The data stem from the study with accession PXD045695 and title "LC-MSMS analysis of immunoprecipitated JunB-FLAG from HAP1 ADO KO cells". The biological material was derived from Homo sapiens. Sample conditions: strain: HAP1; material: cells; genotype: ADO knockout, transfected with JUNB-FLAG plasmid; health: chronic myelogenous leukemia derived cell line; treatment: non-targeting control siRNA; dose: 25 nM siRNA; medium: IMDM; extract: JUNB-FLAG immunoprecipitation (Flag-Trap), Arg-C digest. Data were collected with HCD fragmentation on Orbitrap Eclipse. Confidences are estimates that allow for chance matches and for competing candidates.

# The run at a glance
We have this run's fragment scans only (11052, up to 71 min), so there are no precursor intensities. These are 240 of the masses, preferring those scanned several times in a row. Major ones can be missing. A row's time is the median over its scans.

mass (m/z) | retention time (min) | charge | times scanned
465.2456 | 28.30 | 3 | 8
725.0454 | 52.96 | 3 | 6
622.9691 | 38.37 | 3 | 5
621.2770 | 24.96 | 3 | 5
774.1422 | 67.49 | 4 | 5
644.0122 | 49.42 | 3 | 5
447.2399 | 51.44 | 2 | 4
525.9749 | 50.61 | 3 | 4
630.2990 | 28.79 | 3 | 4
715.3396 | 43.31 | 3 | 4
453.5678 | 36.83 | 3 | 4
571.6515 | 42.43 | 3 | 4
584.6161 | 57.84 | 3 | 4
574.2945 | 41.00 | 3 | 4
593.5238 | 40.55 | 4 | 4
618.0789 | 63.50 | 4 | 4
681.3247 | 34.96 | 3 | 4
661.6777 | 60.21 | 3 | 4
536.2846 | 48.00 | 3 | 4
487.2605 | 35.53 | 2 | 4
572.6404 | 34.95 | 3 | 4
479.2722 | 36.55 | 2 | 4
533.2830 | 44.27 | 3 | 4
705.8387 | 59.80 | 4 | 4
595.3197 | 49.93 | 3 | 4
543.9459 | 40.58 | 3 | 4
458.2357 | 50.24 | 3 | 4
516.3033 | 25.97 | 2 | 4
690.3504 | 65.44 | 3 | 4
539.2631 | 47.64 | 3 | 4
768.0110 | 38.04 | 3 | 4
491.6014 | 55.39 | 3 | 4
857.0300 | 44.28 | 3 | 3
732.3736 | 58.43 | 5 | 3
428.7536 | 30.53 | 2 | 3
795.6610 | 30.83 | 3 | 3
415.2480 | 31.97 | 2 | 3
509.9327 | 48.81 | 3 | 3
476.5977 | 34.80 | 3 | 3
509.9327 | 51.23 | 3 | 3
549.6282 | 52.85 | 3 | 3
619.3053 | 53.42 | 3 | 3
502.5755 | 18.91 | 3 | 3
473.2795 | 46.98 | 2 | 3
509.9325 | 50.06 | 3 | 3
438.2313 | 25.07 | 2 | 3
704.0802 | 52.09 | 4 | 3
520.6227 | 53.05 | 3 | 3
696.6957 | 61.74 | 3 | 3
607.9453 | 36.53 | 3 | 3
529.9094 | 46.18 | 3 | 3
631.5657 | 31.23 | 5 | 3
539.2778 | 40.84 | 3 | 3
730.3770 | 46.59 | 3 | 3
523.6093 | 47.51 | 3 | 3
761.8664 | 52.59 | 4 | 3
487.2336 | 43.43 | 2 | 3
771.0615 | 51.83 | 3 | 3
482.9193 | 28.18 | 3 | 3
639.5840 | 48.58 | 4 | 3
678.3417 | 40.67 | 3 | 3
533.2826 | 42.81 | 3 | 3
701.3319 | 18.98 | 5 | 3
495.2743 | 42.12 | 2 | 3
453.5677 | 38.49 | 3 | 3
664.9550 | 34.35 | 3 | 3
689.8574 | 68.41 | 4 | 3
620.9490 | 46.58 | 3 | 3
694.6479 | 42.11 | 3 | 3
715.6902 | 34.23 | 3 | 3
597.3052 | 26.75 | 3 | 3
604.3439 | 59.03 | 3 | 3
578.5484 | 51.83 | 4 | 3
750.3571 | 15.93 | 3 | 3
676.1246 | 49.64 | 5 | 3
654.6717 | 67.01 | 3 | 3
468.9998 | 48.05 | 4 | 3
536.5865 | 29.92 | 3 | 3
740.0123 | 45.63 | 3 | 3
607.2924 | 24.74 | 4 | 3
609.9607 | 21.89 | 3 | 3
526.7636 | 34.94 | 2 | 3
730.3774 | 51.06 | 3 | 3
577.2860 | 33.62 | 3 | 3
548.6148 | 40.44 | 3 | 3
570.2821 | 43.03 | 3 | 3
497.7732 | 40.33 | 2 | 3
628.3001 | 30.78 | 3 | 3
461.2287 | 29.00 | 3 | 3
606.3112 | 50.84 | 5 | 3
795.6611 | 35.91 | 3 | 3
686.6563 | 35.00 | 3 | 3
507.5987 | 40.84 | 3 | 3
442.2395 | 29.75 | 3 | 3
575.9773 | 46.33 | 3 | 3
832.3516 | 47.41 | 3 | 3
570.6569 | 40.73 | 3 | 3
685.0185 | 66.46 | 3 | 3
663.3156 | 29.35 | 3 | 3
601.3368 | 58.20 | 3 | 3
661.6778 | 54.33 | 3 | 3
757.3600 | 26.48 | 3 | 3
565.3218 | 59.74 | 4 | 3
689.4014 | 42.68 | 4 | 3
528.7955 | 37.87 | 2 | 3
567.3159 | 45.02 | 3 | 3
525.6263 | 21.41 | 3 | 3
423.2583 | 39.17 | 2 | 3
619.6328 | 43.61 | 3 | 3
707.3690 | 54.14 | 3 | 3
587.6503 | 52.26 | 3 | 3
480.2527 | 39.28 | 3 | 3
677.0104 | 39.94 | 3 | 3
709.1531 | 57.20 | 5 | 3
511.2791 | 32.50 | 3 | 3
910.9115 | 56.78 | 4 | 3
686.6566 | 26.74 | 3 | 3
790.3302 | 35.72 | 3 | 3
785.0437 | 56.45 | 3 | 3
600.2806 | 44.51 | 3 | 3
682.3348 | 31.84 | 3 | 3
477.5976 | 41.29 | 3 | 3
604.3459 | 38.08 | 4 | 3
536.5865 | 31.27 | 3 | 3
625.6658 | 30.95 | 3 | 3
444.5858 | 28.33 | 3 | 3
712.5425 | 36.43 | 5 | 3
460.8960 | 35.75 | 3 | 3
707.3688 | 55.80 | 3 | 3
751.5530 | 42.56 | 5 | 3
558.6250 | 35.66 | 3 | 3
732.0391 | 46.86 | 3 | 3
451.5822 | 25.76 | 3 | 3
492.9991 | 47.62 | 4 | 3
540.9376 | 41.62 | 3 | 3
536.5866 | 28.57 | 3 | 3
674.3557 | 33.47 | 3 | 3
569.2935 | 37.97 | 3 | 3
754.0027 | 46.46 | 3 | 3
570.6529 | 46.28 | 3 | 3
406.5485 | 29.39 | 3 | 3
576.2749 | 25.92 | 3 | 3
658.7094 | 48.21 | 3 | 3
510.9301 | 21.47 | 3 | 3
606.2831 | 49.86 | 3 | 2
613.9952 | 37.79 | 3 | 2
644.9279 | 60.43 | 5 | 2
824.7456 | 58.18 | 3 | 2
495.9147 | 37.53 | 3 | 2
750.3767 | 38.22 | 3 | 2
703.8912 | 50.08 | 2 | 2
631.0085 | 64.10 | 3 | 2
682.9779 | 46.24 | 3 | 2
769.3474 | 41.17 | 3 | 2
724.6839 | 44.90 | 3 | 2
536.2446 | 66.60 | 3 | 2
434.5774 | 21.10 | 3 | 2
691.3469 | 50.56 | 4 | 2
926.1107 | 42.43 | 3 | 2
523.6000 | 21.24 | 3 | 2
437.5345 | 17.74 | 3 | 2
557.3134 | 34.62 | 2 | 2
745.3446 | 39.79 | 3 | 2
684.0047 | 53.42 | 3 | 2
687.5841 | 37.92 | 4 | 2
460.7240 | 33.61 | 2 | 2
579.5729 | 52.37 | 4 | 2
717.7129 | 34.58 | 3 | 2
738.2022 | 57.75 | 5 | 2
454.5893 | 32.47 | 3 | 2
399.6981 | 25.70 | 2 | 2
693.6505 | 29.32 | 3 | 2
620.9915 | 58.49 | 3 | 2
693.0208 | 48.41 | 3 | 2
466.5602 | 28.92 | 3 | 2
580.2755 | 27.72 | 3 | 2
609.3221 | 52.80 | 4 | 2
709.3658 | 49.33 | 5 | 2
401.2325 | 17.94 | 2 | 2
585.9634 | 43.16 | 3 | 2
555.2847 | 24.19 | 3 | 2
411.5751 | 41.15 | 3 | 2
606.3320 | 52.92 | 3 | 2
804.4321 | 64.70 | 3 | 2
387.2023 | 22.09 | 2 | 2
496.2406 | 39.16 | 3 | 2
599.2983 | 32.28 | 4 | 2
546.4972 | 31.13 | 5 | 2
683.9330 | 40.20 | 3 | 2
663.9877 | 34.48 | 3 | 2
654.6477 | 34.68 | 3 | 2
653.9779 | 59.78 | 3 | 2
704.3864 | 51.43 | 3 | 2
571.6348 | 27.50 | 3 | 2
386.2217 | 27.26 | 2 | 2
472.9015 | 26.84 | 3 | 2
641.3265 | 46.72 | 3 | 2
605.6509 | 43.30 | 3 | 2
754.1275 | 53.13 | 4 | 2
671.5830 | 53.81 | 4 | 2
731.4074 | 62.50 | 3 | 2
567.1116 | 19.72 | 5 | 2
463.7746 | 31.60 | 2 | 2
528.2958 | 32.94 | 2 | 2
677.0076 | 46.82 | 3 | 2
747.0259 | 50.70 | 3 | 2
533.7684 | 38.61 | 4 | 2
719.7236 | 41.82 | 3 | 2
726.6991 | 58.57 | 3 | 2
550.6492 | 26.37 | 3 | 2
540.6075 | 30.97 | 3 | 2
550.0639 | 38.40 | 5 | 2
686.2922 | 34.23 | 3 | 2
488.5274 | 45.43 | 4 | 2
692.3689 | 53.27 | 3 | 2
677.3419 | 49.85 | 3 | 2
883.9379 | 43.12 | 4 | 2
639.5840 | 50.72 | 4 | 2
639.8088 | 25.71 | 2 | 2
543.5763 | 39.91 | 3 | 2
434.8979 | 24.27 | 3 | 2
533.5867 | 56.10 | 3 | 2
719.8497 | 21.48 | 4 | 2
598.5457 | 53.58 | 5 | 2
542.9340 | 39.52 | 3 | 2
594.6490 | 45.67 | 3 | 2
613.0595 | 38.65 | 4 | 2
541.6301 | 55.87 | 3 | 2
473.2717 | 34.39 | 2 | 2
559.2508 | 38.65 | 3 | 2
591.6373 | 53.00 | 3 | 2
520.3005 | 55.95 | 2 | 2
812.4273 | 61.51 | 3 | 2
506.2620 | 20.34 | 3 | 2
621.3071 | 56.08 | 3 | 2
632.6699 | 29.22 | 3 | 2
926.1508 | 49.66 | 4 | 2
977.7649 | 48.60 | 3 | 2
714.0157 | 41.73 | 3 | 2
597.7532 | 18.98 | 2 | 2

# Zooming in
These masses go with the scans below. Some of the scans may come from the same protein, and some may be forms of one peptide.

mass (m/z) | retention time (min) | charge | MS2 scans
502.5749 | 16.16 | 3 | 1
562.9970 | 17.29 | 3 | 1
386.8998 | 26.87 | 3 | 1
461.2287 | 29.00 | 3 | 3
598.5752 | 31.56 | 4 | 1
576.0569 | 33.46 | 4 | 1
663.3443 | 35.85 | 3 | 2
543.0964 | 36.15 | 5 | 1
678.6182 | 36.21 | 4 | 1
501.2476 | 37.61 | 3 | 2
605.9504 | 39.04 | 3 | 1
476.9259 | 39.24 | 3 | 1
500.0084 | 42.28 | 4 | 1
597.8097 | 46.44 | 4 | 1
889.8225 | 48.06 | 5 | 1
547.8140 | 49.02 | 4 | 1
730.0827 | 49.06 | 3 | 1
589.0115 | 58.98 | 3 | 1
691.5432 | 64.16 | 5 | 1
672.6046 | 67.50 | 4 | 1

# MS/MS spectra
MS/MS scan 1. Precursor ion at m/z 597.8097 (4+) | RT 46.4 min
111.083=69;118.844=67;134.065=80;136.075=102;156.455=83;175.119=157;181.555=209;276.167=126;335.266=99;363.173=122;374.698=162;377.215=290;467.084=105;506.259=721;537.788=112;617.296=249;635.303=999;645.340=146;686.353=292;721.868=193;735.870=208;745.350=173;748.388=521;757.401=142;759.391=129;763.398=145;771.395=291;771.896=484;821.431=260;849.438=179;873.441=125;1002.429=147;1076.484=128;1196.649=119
Peptide call: SSTPRESPC[Carbamidomethyl]GKIAVAVLEETTR (confidence 90%)
Peak assignments: 635.30 = y5 | 506.26 = y4 | 748.39 = y6 | 771.90 = b15(2+) 13C | 771.40 = b15(2+) | 377.22 = y3 | 617.30 = y5-H2O | 735.87 = b14(2+) | 745.35 = b7 | 374.70 = y6(2+) | 175.12 = y1 | 1002.43 = b9 | 276.17 = y2

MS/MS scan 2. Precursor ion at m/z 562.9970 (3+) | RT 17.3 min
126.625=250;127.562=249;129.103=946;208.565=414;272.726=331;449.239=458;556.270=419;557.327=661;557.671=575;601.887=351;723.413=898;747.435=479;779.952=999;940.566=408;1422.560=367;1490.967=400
Peptide call: KLVLQKDDKGIHHR (confidence 90%)
Peak assignments: 779.95 = y13(2+) | 723.41 = y12(2+) | 557.33 = p-NH3(3+) | 747.44 = y6 | 449.24 = y3

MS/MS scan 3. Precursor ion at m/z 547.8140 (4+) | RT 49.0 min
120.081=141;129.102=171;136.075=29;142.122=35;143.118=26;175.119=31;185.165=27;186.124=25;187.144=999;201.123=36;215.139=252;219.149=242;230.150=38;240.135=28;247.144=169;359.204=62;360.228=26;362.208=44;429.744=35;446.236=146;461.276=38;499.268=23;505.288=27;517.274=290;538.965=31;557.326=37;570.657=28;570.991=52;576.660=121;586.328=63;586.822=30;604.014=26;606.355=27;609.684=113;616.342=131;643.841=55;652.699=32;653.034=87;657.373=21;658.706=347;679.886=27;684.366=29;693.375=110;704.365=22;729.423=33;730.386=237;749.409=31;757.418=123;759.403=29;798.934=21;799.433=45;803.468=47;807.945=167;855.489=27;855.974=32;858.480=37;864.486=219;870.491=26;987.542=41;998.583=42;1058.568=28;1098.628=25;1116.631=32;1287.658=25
Peptide call: TIFVLTKVDLAEKNVASPSR (confidence 99%)
Peak assignments: 187.14 = a2 | 658.71 = y18(3+) | 517.27 = y5 | 215.14 = b2 | 219.15 = internal FV-CO | 730.39 = y7 | 864.49 = y16(2+) | 247.14 = internal FV | 807.95 = y15(2+) | 446.24 = y4 | 120.08 = imm(F) | 616.34 = y6 | 757.42 = y14(2+) | 576.66 = y16(3+) | 609.68 = y17(3+) | 693.38 = y13(2+) | 586.33 = y11(2+) | 359.20 = y3 | 643.84 = y12(2+) | 799.43 = y15-NH3(2+) | 362.21 = b3 | 461.28 = b4 | 230.15 = internal TK | 858.48 = y8 | 429.74 = y8(2+) | 855.97 = y16-NH3(2+) | 538.97 = y15(3+) | 175.12 = y1 | 684.37 = y13-H2O(2+) | 1058.57 = y10 | 505.29 = y14(3+) | 855.49 = y16-H2O(2+) | 360.23 = internal IFV | 499.27 = y5-H2O | 657.37 = b12-NH3(2+) | 798.93 = y15-H2O(2+)

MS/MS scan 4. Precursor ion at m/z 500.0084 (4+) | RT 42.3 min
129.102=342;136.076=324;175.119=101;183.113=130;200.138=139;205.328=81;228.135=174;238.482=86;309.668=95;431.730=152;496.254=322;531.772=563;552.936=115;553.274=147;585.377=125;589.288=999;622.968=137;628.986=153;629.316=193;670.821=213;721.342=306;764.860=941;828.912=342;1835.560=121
Peptide call: LNLKSTYDAEMLRDATR (confidence 99%)
Peak assignments: 589.29 = y10(2+) | 764.86 = y13(2+) | 531.77 = y9(2+) | 828.91 = y14(2+) | 136.08 = imm(Y) | 496.25 = y8(2+) | 721.34 = y12(2+) | 670.82 = y11(2+) | 228.14 = b2 | 431.73 = y7(2+) | 553.27 = y14(3+) 13C | 200.14 = a2 | 552.94 = y14(3+) | 175.12 = y1 | 309.67 = y5(2+)

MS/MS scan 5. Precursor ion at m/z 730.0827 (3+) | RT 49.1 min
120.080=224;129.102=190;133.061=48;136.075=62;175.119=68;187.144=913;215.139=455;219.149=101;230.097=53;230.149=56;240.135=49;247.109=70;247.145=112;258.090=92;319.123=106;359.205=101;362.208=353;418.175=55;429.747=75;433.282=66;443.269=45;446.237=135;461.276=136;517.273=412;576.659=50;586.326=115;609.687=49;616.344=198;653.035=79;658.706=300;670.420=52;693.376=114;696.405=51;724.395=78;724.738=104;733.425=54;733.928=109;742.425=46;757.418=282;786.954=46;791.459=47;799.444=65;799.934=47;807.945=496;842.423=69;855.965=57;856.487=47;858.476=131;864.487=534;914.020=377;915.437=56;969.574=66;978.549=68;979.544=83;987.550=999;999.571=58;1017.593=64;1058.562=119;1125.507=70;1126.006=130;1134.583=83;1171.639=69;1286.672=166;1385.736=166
The same neutral mass as scan 3, at another charge and at about the same time. The peaks in common include that scan's y10, y11(2+), y13(2+), y14(2+), y15(2+), y16(2+), y17(3+) and y18(3+).
Peptide call: TIFVLTKVDLAEKNVASPSR (confidence 99%)
Peak assignments: 987.55 = y18(2+) | 187.14 = a2 | 864.49 = y16(2+) | 807.95 = y15(2+) | 215.14 = b2 | 517.27 = y5 | 914.02 = y17(2+) | 362.21 = b3 | 658.71 = y18(3+) | 757.42 = y14(2+) | 120.08 = imm(F) | 616.34 = y6 | 1286.67 = y12 | 1385.74 = y13 | 461.28 = b4 | 446.24 = y4 | 858.48 = y8 | 1058.56 = y10 | 586.33 = y11(2+) | 693.38 = y13(2+) | 247.15 = internal FV | 219.15 = internal FV-CO | 359.21 = y3 | 429.75 = y8(2+) | 1171.64 = y11 | 175.12 = y1 | 978.55 = y18-H2O(2+) | 433.28 = a4 | 1017.59 = b9 | 855.97 = y16-NH3(2+) | 230.15 = internal TK | 696.41 = y19(3+) | 609.69 = y17(3+) | 786.95 = b14(2+) | 443.27 = b4-H2O

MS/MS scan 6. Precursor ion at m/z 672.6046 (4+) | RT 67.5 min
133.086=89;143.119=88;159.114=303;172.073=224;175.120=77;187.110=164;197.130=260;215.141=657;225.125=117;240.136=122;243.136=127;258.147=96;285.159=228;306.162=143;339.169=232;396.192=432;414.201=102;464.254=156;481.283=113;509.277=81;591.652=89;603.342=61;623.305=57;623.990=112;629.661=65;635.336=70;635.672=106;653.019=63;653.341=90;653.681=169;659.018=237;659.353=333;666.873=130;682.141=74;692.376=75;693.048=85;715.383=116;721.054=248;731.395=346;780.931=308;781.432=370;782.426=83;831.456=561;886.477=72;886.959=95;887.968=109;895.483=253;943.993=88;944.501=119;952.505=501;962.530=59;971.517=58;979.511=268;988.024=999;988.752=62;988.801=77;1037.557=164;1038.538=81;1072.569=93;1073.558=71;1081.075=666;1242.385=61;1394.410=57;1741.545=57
Peptide call: EINGISVANQTVEQLQKMLREMR (confidence 99%)
Peak assignments: 988.02 = y16(2+) | 1081.08 = y18(2+) | 215.14 = a2 | 831.46 = y13(2+) | 952.51 = y15(2+) | 396.19 = b4-H2O | 781.43 = y12(2+) 13C | 731.40 = y11(2+) | 659.35 = y16(3+) 13C | 780.93 = y12(2+) | 159.11 = internal SV-CO | 979.51 = y16-NH3(2+) | 895.48 = y14(2+) | 721.05 = y18(3+) | 659.02 = y16(3+) | 339.17 = b3-H2O | 285.16 = internal ING | 172.07 = internal NG | 1037.56 = y17(2+) | 187.11 = internal SV | 306.16 = y2 | 666.87 = y10(2+) | 243.14 = b2 | 240.14 = internal GIS-H2O | 944.50 = y15-NH3(2+) 13C | 225.13 = b2-H2O | 635.67 = y15(3+) 13C | 414.20 = b4 | 258.15 = internal GIS | 886.96 = y14-NH3(2+) | 1072.57 = y18-NH3(2+) | 943.99 = y15-NH3(2+) | 509.28 = b5-H2O | 175.12 = y1 | 886.48 = y14-H2O(2+) | 635.34 = y15(3+)

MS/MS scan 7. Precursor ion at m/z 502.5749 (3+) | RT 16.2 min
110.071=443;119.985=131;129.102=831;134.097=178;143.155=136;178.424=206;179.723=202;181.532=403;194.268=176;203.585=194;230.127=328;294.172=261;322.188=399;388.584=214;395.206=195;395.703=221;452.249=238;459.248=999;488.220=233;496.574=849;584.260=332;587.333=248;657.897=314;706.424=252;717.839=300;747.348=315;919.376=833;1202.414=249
Peptide call: ATDRGSESDKHFR (confidence 90%)
Peak assignments: 459.25 = y3 | 496.57 = p-H2O(3+) | 919.38 = b9 | 110.07 = imm(H) | 322.19 = y2 | 584.26 = b11-NH3(2+) | 230.13 = y3(2+) | 717.84 = y12(2+) | 294.17 = y4(2+) | 587.33 = y4 | 395.21 = y6(2+)

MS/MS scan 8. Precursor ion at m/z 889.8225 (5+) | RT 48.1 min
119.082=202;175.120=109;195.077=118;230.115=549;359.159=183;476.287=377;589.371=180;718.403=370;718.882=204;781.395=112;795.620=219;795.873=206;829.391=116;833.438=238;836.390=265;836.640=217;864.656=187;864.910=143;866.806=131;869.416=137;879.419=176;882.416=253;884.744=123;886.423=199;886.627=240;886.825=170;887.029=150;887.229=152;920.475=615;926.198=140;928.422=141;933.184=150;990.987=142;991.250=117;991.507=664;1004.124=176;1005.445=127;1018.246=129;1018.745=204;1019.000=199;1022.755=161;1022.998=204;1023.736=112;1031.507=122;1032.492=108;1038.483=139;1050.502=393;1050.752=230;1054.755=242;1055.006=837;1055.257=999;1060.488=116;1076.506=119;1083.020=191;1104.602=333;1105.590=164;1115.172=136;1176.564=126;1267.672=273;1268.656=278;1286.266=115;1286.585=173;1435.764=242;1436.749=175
Peptide call: TQEQC[Carbamidomethyl]VHNETKNELEKMLKC[Carbamidomethyl]NEEHPAYLASDEITTVR (confidence 90%)
Peak assignments: 991.51 = y9 | 920.48 = y8 | 230.12 = b2 | 1050.50 = b17(2+) | 476.29 = y4 | 718.40 = y6 | 1104.60 = y10 | 1267.67 = y11 | 1435.76 = y13 | 886.63 = p-NH3(5+) 13C | 833.44 = y7 | 886.42 = p-NH3(5+) | 359.16 = b3 | 589.37 = y5 | 1004.12 = b24(3+) | 886.83 = p-NH3(5+) 13C2 | 887.03 = p-NH3(5+) 13C3 | 1286.27 = b32(3+) | 175.12 = y1

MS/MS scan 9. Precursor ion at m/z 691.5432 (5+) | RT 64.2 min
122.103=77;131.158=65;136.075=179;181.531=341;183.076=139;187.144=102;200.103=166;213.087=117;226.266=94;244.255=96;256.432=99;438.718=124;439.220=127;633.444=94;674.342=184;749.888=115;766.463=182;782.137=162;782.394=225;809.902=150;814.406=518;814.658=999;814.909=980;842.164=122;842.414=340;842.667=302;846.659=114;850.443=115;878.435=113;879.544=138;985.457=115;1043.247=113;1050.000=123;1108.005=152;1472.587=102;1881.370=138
Peptide call: AQEEAEAEERRLQEQEELENYIEHVLLR (confidence 60%)
Peak assignments: 766.46 = y6 | 136.08 = imm(Y) | 200.10 = b2 | 183.08 = b2-NH3 | 879.54 = y7 | 985.46 = b24(3+)

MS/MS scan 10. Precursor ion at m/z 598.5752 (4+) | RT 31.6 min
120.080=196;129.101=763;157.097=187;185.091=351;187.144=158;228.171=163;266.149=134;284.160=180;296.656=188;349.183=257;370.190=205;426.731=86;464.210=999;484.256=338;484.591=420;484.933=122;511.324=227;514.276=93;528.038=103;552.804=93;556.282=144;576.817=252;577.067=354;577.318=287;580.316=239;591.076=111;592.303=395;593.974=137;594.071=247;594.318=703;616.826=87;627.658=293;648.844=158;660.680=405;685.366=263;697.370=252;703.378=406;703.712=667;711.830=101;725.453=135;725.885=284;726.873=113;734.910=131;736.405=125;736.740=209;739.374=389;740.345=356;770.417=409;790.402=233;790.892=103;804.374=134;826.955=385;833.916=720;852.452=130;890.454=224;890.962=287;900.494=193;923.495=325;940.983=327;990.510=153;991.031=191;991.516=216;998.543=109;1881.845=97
Peptide call: SPVKVTLSEGPHHVALFKDSSR (confidence 98%)
Peak assignments: 464.21 = y4 | 833.92 = y15(2+) | 594.32 = p-NH3(4+) | 703.71 = y19(3+) 13C | 484.59 = y13(3+) 13C | 770.42 = b15(2+) | 703.38 = y19(3+) | 660.68 = y18(3+) | 592.30 = y5 | 739.37 = y6 | 826.96 = b16(2+) | 577.07 = y21(4+) 13C | 185.09 = b2 | 484.26 = y13(3+) | 940.98 = y17(2+) | 923.50 = y8 | 627.66 = y17(3+) | 890.96 = y16(2+) 13C | 577.32 = y21(4+) 13C2 | 725.89 = y13(2+) | 685.37 = b13(2+) | 349.18 = y3 | 576.82 = y21(4+) | 697.37 = y12(2+) | 594.07 = p-H2O(4+) | 580.32 = y10(2+) | 790.40 = y14(2+) | 511.32 = b5 | 890.45 = y16(2+) | 736.74 = y20(3+) 13C | 370.19 = y6(2+) | 120.08 = imm(F) | 900.49 = b17(2+) | 296.66 = y5(2+) | 157.10 = a2 | 284.16 = b3 | 228.17 = internal VK | 648.84 = y11(2+) | 990.51 = y18(2+) | 556.28 = y15(3+) | 593.97 = y16(3+) | 725.45 = b7 | 266.15 = b3-H2O | 852.45 = y7 | 736.41 = y20(3+) | 998.54 = b10 | 426.73 = y7(2+)

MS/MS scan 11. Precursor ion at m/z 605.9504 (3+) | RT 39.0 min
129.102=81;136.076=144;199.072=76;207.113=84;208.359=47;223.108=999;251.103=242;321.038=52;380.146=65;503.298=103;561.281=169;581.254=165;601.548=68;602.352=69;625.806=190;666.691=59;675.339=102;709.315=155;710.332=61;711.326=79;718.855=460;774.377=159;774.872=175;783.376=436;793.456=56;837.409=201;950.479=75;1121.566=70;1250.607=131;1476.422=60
Peptide call: SYESVEGNIKQGMSMR (confidence 99%)
Peak assignments: 223.11 = a2 | 718.86 = y13(2+) | 783.38 = y14(2+) | 251.10 = b2 | 837.41 = y7 | 625.81 = y11(2+) | 774.87 = y14-H2O(2+) 13C | 561.28 = y10(2+) | 581.25 = y5 | 774.38 = y14-H2O(2+) | 709.32 = y6 | 136.08 = imm(Y) | 1250.61 = y11 | 675.34 = y12(2+) | 1121.57 = y10 | 380.15 = b3

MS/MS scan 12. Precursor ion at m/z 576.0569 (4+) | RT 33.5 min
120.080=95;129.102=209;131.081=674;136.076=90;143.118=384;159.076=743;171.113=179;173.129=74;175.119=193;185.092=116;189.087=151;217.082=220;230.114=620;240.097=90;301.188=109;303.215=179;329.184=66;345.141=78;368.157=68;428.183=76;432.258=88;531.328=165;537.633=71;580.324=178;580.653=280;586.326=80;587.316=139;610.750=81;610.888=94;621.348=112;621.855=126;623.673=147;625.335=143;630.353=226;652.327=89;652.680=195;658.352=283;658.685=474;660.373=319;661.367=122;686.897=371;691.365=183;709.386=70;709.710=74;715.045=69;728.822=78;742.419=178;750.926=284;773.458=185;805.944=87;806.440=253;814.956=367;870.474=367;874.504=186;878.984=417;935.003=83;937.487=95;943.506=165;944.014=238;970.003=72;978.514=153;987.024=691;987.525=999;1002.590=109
Peptide call: SAAVSEQQQLEQKTLEVEKR (confidence 99%)
Peak assignments: 987.53 = y16(2+) 13C | 159.08 = b2 | 987.02 = y16(2+) | 131.08 = a2 | 230.11 = b3 | 658.69 = y16(3+) 13C | 878.98 = y14(2+) | 143.12 = internal AV-CO | 686.90 = y11(2+) | 814.96 = y13(2+) | 870.47 = y14-NH3(2+) | 660.37 = y5 | 750.93 = y12(2+) | 658.35 = y16(3+) | 806.44 = y13-NH3(2+) | 944.01 = y15(2+) 13C | 630.35 = y10(2+) | 217.08 = internal SE | 175.12 = y1 | 874.50 = y7 | 773.46 = y6 | 691.37 = y17(3+) | 171.11 = internal AV | 303.22 = y2 | 742.42 = y12-NH3(2+) | 531.33 = y4 | 943.51 = y15(2+) | 978.51 = y16-NH3(2+) | 189.09 = internal SE-CO | 621.86 = y10-H2O(2+) 13C | 621.35 = y10-H2O(2+) | 301.19 = a4 | 1002.59 = y8 | 432.26 = y3 | 805.94 = y13-H2O(2+) | 935.00 = y15-NH3(2+) | 586.33 = y14(3+) | 345.14 = internal SEQ | 709.71 = b19(3+) | 715.05 = y18(3+) | 329.18 = b4

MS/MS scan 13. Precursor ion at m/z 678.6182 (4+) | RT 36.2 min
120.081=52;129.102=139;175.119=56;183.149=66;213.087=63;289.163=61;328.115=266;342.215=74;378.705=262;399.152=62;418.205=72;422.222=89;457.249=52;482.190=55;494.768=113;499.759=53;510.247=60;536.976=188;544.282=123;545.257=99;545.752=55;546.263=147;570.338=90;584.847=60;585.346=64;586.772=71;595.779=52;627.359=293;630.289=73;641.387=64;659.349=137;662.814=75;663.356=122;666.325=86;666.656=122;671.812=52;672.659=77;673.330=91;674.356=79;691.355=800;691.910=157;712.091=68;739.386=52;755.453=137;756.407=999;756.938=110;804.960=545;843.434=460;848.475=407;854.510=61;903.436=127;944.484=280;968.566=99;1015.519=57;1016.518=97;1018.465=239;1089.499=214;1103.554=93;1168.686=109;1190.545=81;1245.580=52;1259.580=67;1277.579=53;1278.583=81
Peptide call: KNVKEGC[Carbamidomethyl]TVSPETISLNVKGPGLQR (confidence 99%)
Peak assignments: 804.96 = y15(2+) | 848.48 = y16(2+) | 627.36 = y6 | 536.98 = y15(3+) | 691.91 = y13(2+) | 755.45 = y7 | 544.28 = b15(3+) | 1168.69 = y11 | 968.57 = y9 | 1016.52 = b9 | 1103.55 = b10 | 570.34 = y5 | 342.22 = b3 | 585.35 = y11(2+) 13C | 641.39 = y12(2+) | 584.85 = y11(2+) | 175.12 = y1 | 499.76 = b9-H2O(2+)

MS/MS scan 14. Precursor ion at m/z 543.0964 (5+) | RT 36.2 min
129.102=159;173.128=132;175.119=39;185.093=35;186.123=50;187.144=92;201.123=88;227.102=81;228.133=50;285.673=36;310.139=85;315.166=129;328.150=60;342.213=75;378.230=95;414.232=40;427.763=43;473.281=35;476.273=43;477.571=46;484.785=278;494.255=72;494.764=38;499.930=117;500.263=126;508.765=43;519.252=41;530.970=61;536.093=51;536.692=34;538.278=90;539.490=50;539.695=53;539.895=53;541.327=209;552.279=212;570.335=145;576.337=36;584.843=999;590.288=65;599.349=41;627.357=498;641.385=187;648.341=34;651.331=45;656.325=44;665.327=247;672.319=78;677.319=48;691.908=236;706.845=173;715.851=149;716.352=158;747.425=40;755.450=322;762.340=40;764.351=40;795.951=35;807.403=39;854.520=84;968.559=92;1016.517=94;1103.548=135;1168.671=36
The same neutral mass as scan 13, at another charge and at about the same time. Shared peaks include that scan's y5, y6, y7, y9, y11, y11(2+), y12(2+) and y13(2+).
Peptide call: KNVKEGC[Carbamidomethyl]TVSPETISLNVKGPGLQR (confidence 99%)
Peak assignments: 584.84 = y11(2+) | 627.36 = y6 | 755.45 = y7 | 484.79 = y9(2+) | 665.33 = b12(2+) | 691.91 = y13(2+) | 552.28 = b10(2+) | 541.33 = y10(2+) | 641.39 = y12(2+) | 706.85 = b13-H2O(2+) | 716.35 = b13(2+) 13C | 715.85 = b13(2+) | 570.34 = y5 | 1103.55 = b10 | 173.13 = internal TV-CO | 315.17 = internal KEG | 378.23 = y7(2+) | 1016.52 = b9 | 968.56 = y9 | 201.12 = internal TV | 310.14 = internal PET-H2O | 854.52 = y8 | 227.10 = internal PE | 342.21 = b3 | 328.15 = internal PET | 539.70 = p-NH3(5+) | 539.90 = p-NH3(5+) 13C | 186.12 = internal KG | 228.13 = internal LN | 539.49 = p-H2O(5+) | 477.57 = b13(3+) | 656.33 = b12-H2O(2+) | 476.27 = y9-NH3(2+) | 427.76 = y8(2+) | 508.77 = b9(2+) | 599.35 = b5 | 414.23 = internal VKEG | 747.43 = y14-H2O(2+) | 175.12 = y1 | 807.40 = b15-NH3(2+) | 285.67 = y5(2+) | 1168.67 = y11 | 473.28 = y4 | 795.95 = y15-H2O(2+) | 185.09 = internal SP

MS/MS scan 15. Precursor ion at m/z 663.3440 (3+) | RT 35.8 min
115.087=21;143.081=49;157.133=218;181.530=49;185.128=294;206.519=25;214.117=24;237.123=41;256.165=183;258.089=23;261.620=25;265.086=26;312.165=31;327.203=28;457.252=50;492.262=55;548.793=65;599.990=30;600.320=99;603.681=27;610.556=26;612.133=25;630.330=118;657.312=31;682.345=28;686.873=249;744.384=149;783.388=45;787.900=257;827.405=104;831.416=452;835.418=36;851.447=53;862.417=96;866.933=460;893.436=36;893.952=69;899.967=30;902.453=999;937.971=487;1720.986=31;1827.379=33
Peptide call: IAAASSDLYLRPGSEQPGR (confidence 99%)
Peak assignments: 902.45 = y17(2+) | 937.97 = y18(2+) | 866.93 = y16(2+) | 831.42 = y15(2+) | 185.13 = b2 | 787.90 = y14(2+) | 686.87 = y12(2+) | 157.13 = a2 | 256.17 = b3 | 744.38 = y13(2+) | 630.33 = y11(2+) | 827.41 = y8 | 548.79 = y10(2+) | 457.25 = y4 | 143.08 = internal AA | 893.44 = y17-H2O(2+) | 312.17 = y3-NH3 | 327.20 = b4 | 214.12 = internal AAA | 115.09 = internal AA-CO

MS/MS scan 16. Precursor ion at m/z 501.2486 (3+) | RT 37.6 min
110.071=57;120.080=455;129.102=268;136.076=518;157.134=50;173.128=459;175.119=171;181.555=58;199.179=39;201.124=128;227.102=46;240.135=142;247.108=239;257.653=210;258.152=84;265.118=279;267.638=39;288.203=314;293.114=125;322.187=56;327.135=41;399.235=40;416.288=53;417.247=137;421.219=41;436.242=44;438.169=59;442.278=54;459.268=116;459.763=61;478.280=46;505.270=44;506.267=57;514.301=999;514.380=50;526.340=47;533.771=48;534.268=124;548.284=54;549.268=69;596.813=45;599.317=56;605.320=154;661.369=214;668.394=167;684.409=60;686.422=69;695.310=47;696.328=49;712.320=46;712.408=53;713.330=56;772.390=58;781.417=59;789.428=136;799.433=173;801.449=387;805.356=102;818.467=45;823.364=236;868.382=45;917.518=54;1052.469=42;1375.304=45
Peptide call: EYYEKQFPEIR (confidence 99%)
Peak assignments: 514.30 = y4 | 136.08 = imm(Y) | 120.08 = imm(F) | 288.20 = y2 | 265.12 = a2 | 823.36 = b6-H2O | 661.37 = y5 | 257.65 = y4(2+) | 175.12 = y1 | 605.32 = y9(2+) | 417.25 = y3 | 789.43 = y6 | 293.11 = b2 | 459.27 = y7(2+) | 549.27 = internal YEKQ | 438.17 = b3-H2O | 322.19 = y5-H2O(2+) | 917.52 = y7 | 695.31 = b5-H2O | 227.10 = internal PE | 596.81 = y9-NH3(2+) | 327.14 = internal YY | 399.24 = y3-H2O

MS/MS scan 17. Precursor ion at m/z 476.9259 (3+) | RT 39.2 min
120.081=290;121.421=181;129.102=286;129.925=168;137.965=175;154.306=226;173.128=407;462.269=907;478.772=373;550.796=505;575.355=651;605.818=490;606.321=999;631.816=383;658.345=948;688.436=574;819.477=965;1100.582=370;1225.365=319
Peptide call: LSQSGHMLLSLSR (confidence 99%)
Peak assignments: 606.32 = y11-NH3(2+) | 819.48 = y7 | 658.35 = y12(2+) | 462.27 = y4 | 575.36 = y5 | 688.44 = y6 | 550.80 = y10(2+) | 605.82 = y11-H2O(2+) | 173.13 = a2 | 478.77 = y8(2+) | 1100.58 = y10

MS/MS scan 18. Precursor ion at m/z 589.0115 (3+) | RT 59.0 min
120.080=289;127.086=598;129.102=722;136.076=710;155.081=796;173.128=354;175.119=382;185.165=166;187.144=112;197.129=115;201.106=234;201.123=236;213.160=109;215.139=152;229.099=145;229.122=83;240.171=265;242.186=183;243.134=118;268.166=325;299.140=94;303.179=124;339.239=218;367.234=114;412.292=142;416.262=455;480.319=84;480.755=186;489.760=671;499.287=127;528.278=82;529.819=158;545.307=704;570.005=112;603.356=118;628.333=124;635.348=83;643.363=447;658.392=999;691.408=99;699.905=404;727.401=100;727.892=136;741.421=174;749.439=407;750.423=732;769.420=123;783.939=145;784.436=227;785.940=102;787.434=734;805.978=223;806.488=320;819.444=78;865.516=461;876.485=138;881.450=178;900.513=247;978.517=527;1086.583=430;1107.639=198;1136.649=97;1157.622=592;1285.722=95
Peptide call: GPIVLKAGEIELELQR (confidence 99%)
Peak assignments: 658.39 = y5 | 155.08 = b2 | 787.43 = y6 | 545.31 = y4 | 127.09 = a2 | 1157.62 = y10 | 865.52 = b9 | 416.26 = y3 | 643.36 = y11(2+) | 1086.58 = y9 | 749.44 = y13(2+) | 699.91 = y12(2+) | 175.12 = y1 | 268.17 = b3 | 240.17 = a3 | 900.51 = y7 | 805.98 = y14(2+) | 339.24 = a4 | 1107.64 = b11 | 242.19 = internal LK | 185.17 = internal IV-CO | 215.14 = internal EI-CO | 412.29 = internal VLKA | 303.18 = y2 | 769.42 = y6-H2O | 243.13 = internal EI | 367.23 = b4 | 570.01 = y15(3+) | 213.16 = internal IV | 1285.72 = y11 | 480.32 = b5 | 528.28 = y4-NH3

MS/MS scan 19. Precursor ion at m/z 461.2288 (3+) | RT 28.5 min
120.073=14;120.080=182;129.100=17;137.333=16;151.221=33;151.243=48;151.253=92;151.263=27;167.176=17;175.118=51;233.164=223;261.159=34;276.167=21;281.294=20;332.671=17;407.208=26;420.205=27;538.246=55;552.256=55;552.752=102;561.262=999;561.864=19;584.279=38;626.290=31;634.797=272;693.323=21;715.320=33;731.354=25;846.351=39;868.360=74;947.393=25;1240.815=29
Peptide call: IFPRGSGEMMTR (confidence 99%)
Peak assignments: 561.26 = y10(2+) | 634.80 = y11(2+) | 233.16 = a2 | 120.08 = imm(F) | 552.75 = y10-NH3(2+) | 868.36 = y8 | 538.25 = y4 | 552.26 = y10-H2O(2+) | 175.12 = y1 | 584.28 = internal PRGSGE | 261.16 = b2 | 626.29 = y11-NH3(2+) | 407.21 = y3 | 276.17 = y2

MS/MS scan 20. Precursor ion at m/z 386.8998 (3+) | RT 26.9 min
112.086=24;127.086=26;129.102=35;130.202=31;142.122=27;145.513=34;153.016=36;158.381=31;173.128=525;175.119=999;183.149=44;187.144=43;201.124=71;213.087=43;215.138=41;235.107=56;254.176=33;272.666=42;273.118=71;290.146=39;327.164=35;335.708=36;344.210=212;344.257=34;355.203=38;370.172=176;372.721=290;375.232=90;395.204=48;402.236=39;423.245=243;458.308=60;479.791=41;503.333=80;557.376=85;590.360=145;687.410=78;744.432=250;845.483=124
Peptide call: SLITGPSKLSR (confidence 99%)
Peak assignments: 175.12 = y1 | 173.13 = a2 | 372.72 = y7(2+) | 744.43 = y7 | 423.25 = y8(2+) | 344.21 = y6(2+) | 590.36 = y5 | 845.48 = y8 | 375.23 = y3 | 503.33 = y4 | 687.41 = y6 | 201.12 = b2 | 187.14 = internal IT-CO | 215.14 = internal IT | 479.79 = y9(2+) | 112.09 = imm(R-NH3)

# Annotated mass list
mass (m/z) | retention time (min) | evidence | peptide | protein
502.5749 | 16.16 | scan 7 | ATDRGSESDKHFR | OPA1
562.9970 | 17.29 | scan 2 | KLVLQKDDKGIHHR | OPA1
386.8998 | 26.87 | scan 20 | SLITGPSKLSR | NCOR1
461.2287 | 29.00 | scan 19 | IFPRGSGEMMTR | OPA1
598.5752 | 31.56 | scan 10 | SPVKVTLSEGPHHVALFKDSSR | OPA1
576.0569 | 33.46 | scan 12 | SAAVSEQQQLEQKTLEVEKR | NCOR1
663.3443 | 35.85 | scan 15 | IAAASSDLYLRPGSEQPGR | NCOR1
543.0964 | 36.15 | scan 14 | KNVKEGC[Carbamidomethyl]TVSPETISLNVKGPGLQR | OPA1
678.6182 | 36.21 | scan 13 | KNVKEGC[Carbamidomethyl]TVSPETISLNVKGPGLQR | OPA1
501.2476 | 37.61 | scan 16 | EYYEKQFPEIR | NCOR1 (or a close relative)
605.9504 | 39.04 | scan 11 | SYESVEGNIKQGMSMR | NCOR1
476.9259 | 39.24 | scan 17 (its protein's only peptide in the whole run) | LSQSGHMLLSLSR | RGPD5 (or a close relative) (rests on one peptide)
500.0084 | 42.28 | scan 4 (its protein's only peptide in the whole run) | LNLKSTYDAEMLRDATR | PIK3C2B (rests on one peptide)
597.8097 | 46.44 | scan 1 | SSTPRESPC[Carbamidomethyl]GKIAVAVLEETTR | RANBP2 (or a close relative)
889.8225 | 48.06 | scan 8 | TQEQC[Carbamidomethyl]VHNETKNELEKMLKC[Carbamidomethyl]NEEHPAYLASDEITTVR | OPA1
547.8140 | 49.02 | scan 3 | TIFVLTKVDLAEKNVASPSR | OPA1
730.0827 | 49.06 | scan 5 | TIFVLTKVDLAEKNVASPSR | OPA1
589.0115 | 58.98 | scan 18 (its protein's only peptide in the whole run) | GPIVLKAGEIELELQR | GPT2 (rests on one peptide)
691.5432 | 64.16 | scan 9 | AQEEAEAEERRLQEQEELENYIEHVLLR (uncertain) | VGF, if the peptide is right
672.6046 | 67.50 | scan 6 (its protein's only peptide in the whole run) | EINGISVANQTVEQLQKMLREMR | CASK (rests on one peptide)

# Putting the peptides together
- Scans 2, 3, 5, 7, 8, 10, 13, 14 and 19: 7 peptides of Dynamin-like GTPase OPA1, mitochondrial (OPA1, O60313). These scans cover residues 195-207, 245-258, 313-346, 369-393, 462-481 and 782-818 of its 960 residues.
- Scans 11, 12, 15, 16 and 20: 5 peptides of Nuclear receptor corepressor 1 (NCOR1, O75376). These scans cover residues 340-350, 1246-1261, 1405-1415, 1729-1747 and 1857-1876 of its 2440 residues. 1 of the peptides could also come from a close relative.